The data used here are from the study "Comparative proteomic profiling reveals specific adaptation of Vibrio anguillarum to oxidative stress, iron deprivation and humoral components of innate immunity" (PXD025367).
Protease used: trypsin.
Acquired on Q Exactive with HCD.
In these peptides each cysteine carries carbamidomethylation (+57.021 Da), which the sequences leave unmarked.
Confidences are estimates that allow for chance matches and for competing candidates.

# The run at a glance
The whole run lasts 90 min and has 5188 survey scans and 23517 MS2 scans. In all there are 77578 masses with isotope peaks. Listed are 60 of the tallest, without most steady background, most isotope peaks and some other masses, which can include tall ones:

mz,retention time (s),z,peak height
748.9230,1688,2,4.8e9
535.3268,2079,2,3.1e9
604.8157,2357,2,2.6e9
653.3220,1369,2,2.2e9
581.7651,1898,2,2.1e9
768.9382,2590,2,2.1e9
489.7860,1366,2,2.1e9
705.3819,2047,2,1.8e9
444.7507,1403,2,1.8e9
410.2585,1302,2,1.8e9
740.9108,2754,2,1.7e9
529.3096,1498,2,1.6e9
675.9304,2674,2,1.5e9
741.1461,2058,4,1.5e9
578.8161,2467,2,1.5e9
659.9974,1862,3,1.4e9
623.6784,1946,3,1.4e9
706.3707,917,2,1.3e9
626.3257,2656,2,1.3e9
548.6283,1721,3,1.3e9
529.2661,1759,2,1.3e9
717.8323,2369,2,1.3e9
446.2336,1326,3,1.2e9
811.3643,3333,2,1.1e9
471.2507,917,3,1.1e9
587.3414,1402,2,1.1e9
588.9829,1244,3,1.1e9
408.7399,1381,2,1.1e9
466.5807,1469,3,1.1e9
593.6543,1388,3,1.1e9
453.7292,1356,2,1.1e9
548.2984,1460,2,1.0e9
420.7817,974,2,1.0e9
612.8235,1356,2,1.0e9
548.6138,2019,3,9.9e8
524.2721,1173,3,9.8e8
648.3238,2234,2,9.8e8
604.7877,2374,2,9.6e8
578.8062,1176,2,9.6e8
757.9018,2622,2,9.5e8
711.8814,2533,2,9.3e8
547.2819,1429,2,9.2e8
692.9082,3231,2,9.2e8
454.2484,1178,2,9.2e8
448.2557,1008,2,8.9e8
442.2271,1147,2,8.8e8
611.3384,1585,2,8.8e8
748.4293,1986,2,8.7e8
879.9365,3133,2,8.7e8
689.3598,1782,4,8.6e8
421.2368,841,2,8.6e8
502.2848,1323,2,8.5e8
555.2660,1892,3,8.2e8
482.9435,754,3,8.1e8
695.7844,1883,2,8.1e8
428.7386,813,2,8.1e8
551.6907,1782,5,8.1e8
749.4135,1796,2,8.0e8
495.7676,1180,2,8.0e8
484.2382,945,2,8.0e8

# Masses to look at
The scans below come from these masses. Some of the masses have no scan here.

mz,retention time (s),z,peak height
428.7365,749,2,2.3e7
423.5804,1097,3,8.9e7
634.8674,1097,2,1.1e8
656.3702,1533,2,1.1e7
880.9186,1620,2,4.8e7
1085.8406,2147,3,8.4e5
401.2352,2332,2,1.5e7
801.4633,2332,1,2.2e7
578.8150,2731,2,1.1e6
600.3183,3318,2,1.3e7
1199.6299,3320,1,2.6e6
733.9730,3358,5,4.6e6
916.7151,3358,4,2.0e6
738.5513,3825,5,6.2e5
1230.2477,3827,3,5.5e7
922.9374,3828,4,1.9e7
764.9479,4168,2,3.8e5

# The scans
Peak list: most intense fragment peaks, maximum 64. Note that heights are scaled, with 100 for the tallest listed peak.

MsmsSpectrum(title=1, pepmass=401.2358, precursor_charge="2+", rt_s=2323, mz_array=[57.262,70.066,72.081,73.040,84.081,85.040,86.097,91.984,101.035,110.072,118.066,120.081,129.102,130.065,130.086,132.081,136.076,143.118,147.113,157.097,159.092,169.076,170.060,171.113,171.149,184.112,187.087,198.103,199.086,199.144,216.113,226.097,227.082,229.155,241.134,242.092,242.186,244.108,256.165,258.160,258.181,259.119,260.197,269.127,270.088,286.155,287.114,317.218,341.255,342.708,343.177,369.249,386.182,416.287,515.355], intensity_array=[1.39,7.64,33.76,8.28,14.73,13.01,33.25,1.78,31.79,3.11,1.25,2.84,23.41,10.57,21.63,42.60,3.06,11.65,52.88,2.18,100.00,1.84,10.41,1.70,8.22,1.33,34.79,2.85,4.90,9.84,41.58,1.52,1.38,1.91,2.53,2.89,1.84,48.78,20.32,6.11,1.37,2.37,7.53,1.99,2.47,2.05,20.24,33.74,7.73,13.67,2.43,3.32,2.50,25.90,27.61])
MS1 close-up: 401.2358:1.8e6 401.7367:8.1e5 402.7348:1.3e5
Assignments:
ion	m/z
Imm-W	159.09
y1	147.11
Imm-V	72.08
y3	317.22
Imm-L/I	86.10
b1	101.04
y5	515.36
y4	416.29
y1-H2O	129.10
y1-NH3	130.09
int(VVG)	256.17
b2	287.11
Imm-K-NH3	84.08
y6-NH3^2	342.71
int(GI-CO)	143.12
int(VV)	199.14
a1	73.04
int(VV-CO)	171.15
y2	260.20
int(WV-CO)	258.16
int(VVGI)	369.25
b3	386.18
a2	259.12
int(VG)	157.10
int(WV)	286.16
y2-H2O	242.19
int(GI)	171.11
y5^2	258.18
Putative peptide: (+43.01)-GWVVGIK - probable

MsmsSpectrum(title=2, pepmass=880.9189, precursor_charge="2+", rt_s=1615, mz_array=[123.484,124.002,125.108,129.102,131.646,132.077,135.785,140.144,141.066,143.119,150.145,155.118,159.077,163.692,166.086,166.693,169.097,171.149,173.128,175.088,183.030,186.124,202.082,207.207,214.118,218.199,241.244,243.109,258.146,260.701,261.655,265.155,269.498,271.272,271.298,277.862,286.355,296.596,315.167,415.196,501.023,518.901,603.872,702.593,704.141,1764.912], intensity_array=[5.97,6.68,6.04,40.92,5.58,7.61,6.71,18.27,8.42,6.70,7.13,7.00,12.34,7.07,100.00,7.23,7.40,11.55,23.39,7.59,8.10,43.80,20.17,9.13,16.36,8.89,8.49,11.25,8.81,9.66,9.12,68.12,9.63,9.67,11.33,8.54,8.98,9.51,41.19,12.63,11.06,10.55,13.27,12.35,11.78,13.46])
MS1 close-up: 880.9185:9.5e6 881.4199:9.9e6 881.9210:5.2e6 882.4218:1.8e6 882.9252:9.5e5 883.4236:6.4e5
Assignments:
ion	m/z
y1	166.09
y2	265.16
b3	315.17
a2	173.13
int(SNVN)	415.20
int(TGV)	258.15
Putative peptide: LSNVNQMEHGETGVVF - outside chance

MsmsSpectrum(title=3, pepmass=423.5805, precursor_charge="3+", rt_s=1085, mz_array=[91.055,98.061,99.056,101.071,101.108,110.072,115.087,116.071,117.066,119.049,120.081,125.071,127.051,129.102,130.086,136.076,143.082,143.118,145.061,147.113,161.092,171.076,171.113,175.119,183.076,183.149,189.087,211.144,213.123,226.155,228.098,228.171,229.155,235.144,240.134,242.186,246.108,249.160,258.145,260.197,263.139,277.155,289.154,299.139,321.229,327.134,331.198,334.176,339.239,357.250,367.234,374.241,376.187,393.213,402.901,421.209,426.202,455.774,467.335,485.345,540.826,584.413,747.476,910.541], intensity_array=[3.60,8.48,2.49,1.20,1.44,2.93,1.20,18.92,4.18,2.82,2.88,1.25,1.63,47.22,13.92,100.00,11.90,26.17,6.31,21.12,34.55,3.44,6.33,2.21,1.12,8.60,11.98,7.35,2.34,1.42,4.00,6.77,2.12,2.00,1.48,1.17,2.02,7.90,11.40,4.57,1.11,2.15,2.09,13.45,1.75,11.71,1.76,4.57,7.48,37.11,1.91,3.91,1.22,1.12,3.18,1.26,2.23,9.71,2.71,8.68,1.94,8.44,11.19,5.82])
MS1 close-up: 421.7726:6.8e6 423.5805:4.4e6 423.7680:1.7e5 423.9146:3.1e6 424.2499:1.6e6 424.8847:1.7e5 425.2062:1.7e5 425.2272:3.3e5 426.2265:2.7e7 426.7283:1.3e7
Assignments:
ion	m/z
Imm-Y	136.08
y1-H2O	129.10
y3	357.25
a2	161.09
int(GL-CO)	143.12
y1	147.11
y1-NH3	130.09
int(YY-CO)	299.14
b2	189.09
int(YY)	327.13
int(SGL)	258.15
y6	747.48
y7^2	455.77
y4	485.35
int(PL-CO)	183.15
y5	584.41
int(LY-CO)	249.16
y3-H2O	339.24
int(PL)	211.14
int(VK)	228.17
int(GL)	171.11
int(SG)	145.06
y7	910.54
int(GLY)	334.18
y2	260.20
int(SG-CO)	117.07
b3-H2O	228.10
y6^2	374.24
b2-H2O	171.08
y4-H2O	467.34
int(YYV)	426.20
int(LY)	277.16
b3	246.11
int(YV-CO)	235.14
y9^2	540.83
int(SG-H2O)	127.05
int(SGL-H2O)	240.13
Imm-K	101.11
int(KP)	226.16
int(SGLY)	421.21
y2-H2O	242.19
int(YV)	263.14
Putative peptide: TSGLYYVKPLK - secure

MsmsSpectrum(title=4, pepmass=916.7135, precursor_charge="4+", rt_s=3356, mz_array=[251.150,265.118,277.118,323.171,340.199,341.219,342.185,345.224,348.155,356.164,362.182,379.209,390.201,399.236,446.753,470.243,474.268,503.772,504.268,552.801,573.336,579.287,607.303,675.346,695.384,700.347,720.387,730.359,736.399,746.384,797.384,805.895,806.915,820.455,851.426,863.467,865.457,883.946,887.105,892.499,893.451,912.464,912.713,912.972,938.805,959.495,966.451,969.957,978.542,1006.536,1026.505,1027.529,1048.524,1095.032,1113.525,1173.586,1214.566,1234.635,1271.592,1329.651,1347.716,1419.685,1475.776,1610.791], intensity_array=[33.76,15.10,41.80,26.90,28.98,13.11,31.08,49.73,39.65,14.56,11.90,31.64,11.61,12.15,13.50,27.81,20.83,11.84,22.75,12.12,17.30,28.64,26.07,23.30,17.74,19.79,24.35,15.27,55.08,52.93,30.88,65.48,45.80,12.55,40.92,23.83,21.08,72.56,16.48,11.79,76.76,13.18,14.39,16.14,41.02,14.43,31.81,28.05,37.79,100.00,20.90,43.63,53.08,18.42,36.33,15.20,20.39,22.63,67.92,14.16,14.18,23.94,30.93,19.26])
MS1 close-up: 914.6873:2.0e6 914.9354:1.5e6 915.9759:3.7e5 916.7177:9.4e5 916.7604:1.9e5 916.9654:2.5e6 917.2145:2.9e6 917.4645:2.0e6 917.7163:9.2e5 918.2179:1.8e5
Assignments:
ion	m/z
b8	1006.54
b7	893.45
y11	1271.59
y14^2	805.90
y6	736.40
b6	746.38
y3	345.22
b13^2	806.92
b17^2	1027.53
int(EF)	277.12
y7	851.43
int(FEA)	348.16
a8	978.54
y9	1113.53
int(HI)	251.15
y8	966.45
int(LQH)	379.21
int(LPM)	342.19
b12	1475.78
y14-NH3^2	797.38
int(PNK)	340.20
y17^2	969.96
int(PMLQ)	470.24
int(PMLQH)	607.30
int(PMLQHI)	720.39
b14^2	863.47
b5	675.35
b10	1234.64
a7	865.46
y18^2	1026.51
y4	474.27
y10	1214.57
y12^2	700.35
y14	1610.79
y19^2	1095.03
y5	573.34
y19^3	730.36
precursor-NH3^4 M+1	912.71
b11	1347.72
y23^2	1329.65
precursor-NH3^4	912.46
b3	399.24
b8^2	503.77
int(LEF)	390.20
Putative peptide: RLEFEAFLPMLQHIVNDPNKGTFDDYVEGLR - secure

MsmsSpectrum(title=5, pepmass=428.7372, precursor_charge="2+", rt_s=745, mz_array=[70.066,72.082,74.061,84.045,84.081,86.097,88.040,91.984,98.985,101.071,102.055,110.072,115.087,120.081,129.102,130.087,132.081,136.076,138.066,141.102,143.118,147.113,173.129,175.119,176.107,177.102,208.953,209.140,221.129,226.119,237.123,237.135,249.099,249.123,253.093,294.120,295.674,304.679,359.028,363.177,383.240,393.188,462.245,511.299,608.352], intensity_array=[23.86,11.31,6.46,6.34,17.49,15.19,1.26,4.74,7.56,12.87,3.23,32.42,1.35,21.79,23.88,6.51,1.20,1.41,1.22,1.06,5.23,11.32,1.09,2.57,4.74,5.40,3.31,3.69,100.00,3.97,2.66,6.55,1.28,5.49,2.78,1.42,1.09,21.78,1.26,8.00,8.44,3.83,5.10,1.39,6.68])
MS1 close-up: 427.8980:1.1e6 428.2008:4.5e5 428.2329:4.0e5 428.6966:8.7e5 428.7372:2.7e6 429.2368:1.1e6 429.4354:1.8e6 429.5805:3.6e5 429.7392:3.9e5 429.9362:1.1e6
Assignments:
ion	m/z
a2	221.13
Imm-H	110.07
y1-H2O	129.10
Imm-P	70.07
Imm-F	120.08
y5^2	304.68
Imm-K-NH3	84.08
Imm-Q	101.07
y1	147.11
Imm-V	72.08
y3	383.24
int(PQH)	363.18
y5	608.35
int(HV)	237.14
y1-NH3	130.09
a1	74.06
Imm-Q-NH3	84.05
b2	249.12
int(PQHV)	462.25
int(PQ)	226.12
int(HV-CO)	209.14
y4	511.30
Putative peptide: TFPQHVK - probable

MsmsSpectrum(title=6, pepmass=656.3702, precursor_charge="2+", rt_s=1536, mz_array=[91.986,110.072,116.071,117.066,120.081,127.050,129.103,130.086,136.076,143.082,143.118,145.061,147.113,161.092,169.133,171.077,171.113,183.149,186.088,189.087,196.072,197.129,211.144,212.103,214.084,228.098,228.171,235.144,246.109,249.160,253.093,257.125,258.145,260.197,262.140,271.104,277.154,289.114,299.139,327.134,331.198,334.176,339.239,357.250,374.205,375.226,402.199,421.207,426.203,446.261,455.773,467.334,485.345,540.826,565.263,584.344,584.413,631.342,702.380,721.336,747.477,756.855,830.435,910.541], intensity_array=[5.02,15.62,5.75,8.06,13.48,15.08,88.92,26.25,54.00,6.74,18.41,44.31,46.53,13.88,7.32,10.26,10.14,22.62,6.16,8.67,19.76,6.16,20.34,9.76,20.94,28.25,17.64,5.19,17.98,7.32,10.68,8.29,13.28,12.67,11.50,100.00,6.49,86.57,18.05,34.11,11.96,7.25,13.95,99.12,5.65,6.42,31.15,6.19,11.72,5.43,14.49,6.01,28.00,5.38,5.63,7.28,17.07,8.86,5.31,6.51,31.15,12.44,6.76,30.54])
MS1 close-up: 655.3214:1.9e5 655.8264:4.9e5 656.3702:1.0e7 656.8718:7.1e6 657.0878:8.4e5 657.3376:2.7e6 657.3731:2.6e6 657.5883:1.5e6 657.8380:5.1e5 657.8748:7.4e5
Relative to scan 3, the neutral mass is about 43.01 Da heavier. The peaks in common include scan 3's y2, y3, y4, y5, y6, y7, y7^2 and y9^2. Moved by the same mass: that scan's b3 to 289.11.
Assignments:
ion	m/z
b3-H2O	271.10
y3	357.25
y1-H2O	129.10
b3	289.11
Imm-Y	136.08
y1	147.11
b1	145.06
int(YY)	327.13
b4	402.20
y6	747.48
y7	910.54
y4	485.35
y1-NH3	130.09
int(PL-CO)	183.15
b2-H2O	214.08
int(PL)	211.14
int(GL-CO)	143.12
int(YY-CO)	299.14
int(VK)	228.17
y5	584.41
y7^2	455.77
y3-H2O	339.24
int(SGL)	258.15
y2	260.20
int(YYV)	426.20
int(GL)	171.11
a1	117.07
int(LY-CO)	249.16
y10^2	584.34
int(GLY)	334.18
int(LY)	277.15
int(SGLY)	421.21
y4-H2O	467.33
a4	374.21
b5	565.26
y9^2	540.83
Putative peptide: (+43.01)-TSGLYYVKPLK - probable

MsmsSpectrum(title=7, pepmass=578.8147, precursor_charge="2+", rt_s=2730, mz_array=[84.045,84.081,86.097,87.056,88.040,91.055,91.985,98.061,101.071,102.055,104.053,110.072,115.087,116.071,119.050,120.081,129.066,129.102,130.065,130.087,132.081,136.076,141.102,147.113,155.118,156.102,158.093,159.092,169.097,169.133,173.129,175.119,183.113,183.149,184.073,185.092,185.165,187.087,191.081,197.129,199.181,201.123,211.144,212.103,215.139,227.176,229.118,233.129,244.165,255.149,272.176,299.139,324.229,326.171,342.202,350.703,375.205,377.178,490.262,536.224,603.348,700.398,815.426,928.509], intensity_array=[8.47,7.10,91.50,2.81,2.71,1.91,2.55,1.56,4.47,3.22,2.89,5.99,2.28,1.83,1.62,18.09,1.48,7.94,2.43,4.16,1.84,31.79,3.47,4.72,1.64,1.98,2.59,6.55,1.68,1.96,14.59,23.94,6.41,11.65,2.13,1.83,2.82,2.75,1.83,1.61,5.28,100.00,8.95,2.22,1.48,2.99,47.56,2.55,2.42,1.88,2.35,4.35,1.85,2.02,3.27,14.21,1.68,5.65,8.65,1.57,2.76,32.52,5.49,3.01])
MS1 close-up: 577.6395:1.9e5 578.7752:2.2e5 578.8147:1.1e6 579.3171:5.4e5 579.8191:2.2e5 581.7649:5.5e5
Assignments:
ion	m/z
a2	201.12
Imm-L/I	86.10
b2	229.12
y6	700.40
y1	175.12
y6^2	350.70
int(PI-CO)	183.15
int(PI)	211.14
y4	490.26
y3	377.18
y7	815.43
int(LL-CO)	199.18
b3	342.20
y8	928.51
int(LL)	227.18
y5	603.35
a1	88.04
y1-NH3	158.09
int(LDP)	326.17
int(PII)	324.23
Putative peptide: DLLDPIISDR - secure

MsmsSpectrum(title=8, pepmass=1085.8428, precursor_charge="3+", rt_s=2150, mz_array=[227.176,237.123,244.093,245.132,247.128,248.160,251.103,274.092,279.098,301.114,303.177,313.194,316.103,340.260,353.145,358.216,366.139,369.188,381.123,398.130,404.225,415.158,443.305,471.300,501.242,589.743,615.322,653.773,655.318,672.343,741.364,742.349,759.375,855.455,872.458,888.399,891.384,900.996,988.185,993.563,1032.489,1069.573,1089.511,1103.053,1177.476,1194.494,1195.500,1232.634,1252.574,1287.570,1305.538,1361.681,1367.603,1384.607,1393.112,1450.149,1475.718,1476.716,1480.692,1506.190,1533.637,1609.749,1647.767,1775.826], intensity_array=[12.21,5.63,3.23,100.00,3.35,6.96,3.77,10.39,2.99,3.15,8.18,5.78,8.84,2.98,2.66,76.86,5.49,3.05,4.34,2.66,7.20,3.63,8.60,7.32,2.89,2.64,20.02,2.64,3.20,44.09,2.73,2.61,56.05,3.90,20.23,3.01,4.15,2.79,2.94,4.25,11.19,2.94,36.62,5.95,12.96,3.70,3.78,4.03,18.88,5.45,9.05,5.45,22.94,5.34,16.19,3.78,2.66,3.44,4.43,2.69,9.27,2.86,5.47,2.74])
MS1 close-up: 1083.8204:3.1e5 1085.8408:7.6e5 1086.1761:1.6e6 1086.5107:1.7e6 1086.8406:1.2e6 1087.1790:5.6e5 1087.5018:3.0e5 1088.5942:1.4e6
Assignments:
ion	m/z
b2	245.13
b3	358.22
y8	759.38
y7	672.34
y11	1089.51
y13	1367.60
y9	872.46
y6	615.32
y12	1252.57
y25^2	1393.11
int(LL)	227.18
y10	1032.49
a4	443.31
y3	303.18
b4	471.30
y4	404.23
b14	1647.77
b11	1361.68
y25-NH3^2	1384.61
y14	1480.69
int(YGC)	381.12
b10	1232.63
int(DY-CO)	251.10
int(NGDQ)	415.16
b12 M+1	1476.72
int(EN)	244.09
y7-NH3	655.32
int(ENG)	301.11
int(PDR)	369.19
int(DY)	279.10
int(LLI)	340.26
b9	1069.57
y5-NH3	501.24
b15	1775.83
y8-H2O	741.36
y27^2	1506.19
b12	1475.72
y8-NH3	742.35
Putative peptide: MLLIPDRETYENGDQIDYGCLSGPNTGAR - secure

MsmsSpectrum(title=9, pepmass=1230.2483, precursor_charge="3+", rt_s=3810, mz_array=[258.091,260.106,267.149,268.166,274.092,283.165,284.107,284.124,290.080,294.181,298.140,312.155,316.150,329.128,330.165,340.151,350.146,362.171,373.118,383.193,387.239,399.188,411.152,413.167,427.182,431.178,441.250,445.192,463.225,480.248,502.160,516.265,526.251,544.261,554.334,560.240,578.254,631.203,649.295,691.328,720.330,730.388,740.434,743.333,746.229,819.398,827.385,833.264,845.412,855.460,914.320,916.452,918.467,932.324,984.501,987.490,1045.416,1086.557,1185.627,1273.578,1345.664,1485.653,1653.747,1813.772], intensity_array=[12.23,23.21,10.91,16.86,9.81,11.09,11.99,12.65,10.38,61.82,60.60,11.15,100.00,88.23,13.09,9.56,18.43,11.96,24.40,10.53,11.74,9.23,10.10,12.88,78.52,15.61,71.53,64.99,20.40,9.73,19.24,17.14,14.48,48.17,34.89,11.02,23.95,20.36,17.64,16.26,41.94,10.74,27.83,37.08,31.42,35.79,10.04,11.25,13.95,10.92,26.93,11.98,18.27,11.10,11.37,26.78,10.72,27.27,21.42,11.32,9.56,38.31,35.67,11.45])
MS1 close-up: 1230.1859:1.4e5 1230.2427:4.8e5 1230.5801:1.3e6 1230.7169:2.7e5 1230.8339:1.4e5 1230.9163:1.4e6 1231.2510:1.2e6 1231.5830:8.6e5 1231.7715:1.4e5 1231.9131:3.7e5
Assignments:
ion	m/z
b3	316.15
int(CPA)	329.13
b4-H2O	427.18
y3	441.25
b4	445.19
y2	294.18
b3-H2O	298.14
b5	544.26
y12	1485.65
y12^2	743.33
y14	1653.75
y4	554.33
int(PDCEED)	746.23
y6	740.43
int(PDC)	373.12
int(PDHLD)	578.25
int(VC)	260.11
int(PDCEE)	631.20
int(PDCE)	502.16
int(PDH)	350.15
int(PDHLDA)	649.30
a5	516.27
int(PGI)	268.17
b6	691.33
int(EDSV)	431.18
b5-H2O	526.25
b8	845.41
int(ISE)	330.17
int(APD)	284.12
int(CP)	258.09
y15	1813.77
y8	984.50
y10	1273.58
int(ISE-H2O)	312.16
y7	855.46
int(GIPD)	383.19
int(CE)	290.08
y14^2	827.39
int(PGIPD)	480.25
Putative peptide: DISEVFPGIPDHLDAAVVCPAPDCEEDSVIFFK - probable

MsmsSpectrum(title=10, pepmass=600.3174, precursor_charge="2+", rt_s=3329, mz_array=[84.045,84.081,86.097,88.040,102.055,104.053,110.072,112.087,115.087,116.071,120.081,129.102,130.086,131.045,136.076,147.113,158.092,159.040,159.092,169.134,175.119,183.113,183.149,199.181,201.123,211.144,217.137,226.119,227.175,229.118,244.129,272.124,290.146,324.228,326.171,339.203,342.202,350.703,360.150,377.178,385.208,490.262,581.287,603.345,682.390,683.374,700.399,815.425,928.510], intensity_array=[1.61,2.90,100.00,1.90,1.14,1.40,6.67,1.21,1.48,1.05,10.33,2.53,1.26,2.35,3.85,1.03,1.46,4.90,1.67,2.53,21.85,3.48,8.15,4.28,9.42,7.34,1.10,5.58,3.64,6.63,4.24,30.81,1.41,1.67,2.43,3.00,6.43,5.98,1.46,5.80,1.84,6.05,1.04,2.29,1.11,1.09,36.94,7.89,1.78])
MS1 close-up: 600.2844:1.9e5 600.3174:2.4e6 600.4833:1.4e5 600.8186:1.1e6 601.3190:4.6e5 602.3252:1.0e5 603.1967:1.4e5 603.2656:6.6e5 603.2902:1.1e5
Relative to scan 7, the neutral mass is about 43.01 Da heavier. The peaks in common include that scan's y1, y3, y4, y5, y6, y6^2, y7 and y8. Shifted by that mass: scan 7's b2 to 272.12, b3 to 385.21.
Assignments:
ion	m/z
Imm-L/I	86.10
y6	700.40
b2	272.12
y1	175.12
int(IS)	201.12
int(PI-CO)	183.15
y7	815.43
int(PI)	211.14
int(LD)	229.12
int(LLD)	342.20
y4	490.26
y6^2	350.70
y3	377.18
b1	159.04
int(LL-CO)	199.18
a2	244.13
int(LL)	227.18
int(IS-H2O)	183.11
int(LDP)	326.17
a1	131.05
y5	603.35
Imm-D	88.04
b3	385.21
y8	928.51
int(PII)	324.23
y3-NH3	360.15
y1-NH3	158.09
y2	290.15
Imm-R-NH3	112.09
y6-H2O	682.39
y6-NH3	683.37
Putative peptide: (+43.01)-DLLDPIISDR - probable

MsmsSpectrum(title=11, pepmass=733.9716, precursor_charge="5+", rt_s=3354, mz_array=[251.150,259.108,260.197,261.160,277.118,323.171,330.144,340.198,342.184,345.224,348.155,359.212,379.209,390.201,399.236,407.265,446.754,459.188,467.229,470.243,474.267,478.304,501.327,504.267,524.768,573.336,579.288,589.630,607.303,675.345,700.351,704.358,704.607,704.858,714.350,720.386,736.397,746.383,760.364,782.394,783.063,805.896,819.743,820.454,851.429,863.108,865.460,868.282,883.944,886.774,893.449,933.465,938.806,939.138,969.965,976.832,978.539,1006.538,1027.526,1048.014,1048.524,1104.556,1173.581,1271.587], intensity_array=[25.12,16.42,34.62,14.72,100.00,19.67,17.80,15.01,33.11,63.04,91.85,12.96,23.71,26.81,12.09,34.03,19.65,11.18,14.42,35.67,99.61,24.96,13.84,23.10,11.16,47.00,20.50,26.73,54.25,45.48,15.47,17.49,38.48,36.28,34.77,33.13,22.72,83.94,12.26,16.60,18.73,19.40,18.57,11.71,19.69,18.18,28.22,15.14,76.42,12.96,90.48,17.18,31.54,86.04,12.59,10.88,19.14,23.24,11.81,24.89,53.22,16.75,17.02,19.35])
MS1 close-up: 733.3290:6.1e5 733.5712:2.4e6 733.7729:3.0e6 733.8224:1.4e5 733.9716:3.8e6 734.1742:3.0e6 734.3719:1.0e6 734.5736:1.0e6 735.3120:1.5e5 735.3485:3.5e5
Assignments:
ion	m/z
y4	474.27
int(FEA)	348.16
b7	893.45
b6	746.38
y3	345.22
int(PMLQH)	607.30
y5	573.34
b5	675.35
int(PMLQ)	470.24
int(PMLQHI)	720.39
int(LPM)	342.18
a7	865.46
int(LEF)	390.20
int(LQH)	379.21
b8	1006.54
y6	736.40
y7	851.43
y14^2	805.90
y11	1271.59
a8	978.54
int(FEA-H2O)	330.14
y12^2	700.35
int(PNK)	340.20
y12^3	467.23
y23^3	886.77
y17^2	969.97
b3	399.24
b17^2	1027.53
b25^3	976.83
Putative peptide: RLEFEAFLPMLQHIVNDPNKGTFDDYVEGLR via the M+2 peak - favoured

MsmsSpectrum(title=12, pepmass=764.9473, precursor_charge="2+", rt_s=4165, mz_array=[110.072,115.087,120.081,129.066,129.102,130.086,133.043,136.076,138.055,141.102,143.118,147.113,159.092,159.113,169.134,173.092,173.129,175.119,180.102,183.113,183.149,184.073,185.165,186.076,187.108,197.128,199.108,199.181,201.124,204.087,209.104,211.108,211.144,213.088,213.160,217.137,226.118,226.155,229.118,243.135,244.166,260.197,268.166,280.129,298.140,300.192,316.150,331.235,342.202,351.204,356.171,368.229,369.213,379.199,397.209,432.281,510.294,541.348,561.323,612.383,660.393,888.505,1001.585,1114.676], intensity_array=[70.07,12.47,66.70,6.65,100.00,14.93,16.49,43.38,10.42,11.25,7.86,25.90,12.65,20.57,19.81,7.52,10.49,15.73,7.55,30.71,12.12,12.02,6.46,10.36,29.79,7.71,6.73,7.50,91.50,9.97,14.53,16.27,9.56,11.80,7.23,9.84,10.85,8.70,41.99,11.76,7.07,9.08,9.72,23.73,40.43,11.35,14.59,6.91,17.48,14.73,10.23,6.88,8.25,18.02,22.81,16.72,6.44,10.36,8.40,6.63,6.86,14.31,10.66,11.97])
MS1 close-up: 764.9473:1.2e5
Assignments:
ion	m/z
y1-H2O	129.10
a2	201.12
b2	229.12
b3-H2O	298.14
y1	147.11
b4-H2O	397.21
int(LLD)	342.20
y4	432.28
b2-H2O	211.11
y1-NH3	130.09
b3	316.15
y8	888.51
y10	1114.68
int(SVL)	300.19
y9	1001.59
y2	260.20
y5	561.32
y3	331.24
y6	660.39
b5-H2O	510.29
Putative peptide: EVSVLLDLVETALK - secure

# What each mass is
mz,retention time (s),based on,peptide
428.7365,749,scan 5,TFPQHVK
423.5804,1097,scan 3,TSGLYYVKPLK
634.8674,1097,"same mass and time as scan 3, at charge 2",TSGLYYVKPLK
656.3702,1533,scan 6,(+43.01)-TSGLYYVKPLK
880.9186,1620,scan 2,LSNVNQMEHGETGVVF (only a guess)
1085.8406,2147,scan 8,MLLIPDRETYENGDQIDYGCLSGPNTGAR
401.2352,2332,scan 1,(+43.01)-GWVVGIK
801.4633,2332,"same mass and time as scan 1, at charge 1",(+43.01)-GWVVGIK
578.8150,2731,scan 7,DLLDPIISDR
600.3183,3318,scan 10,(+43.01)-DLLDPIISDR
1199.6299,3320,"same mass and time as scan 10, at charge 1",(+43.01)-DLLDPIISDR
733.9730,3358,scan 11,RLEFEAFLPMLQHIVNDPNKGTFDDYVEGLR via the M+2 peak (uncertain)
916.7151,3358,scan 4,RLEFEAFLPMLQHIVNDPNKGTFDDYVEGLR
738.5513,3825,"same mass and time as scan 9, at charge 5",DISEVFPGIPDHLDAAVVCPAPDCEEDSVIFFK
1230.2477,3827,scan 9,DISEVFPGIPDHLDAAVVCPAPDCEEDSVIFFK
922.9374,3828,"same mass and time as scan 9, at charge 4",DISEVFPGIPDHLDAAVVCPAPDCEEDSVIFFK
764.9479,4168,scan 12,EVSVLLDLVETALK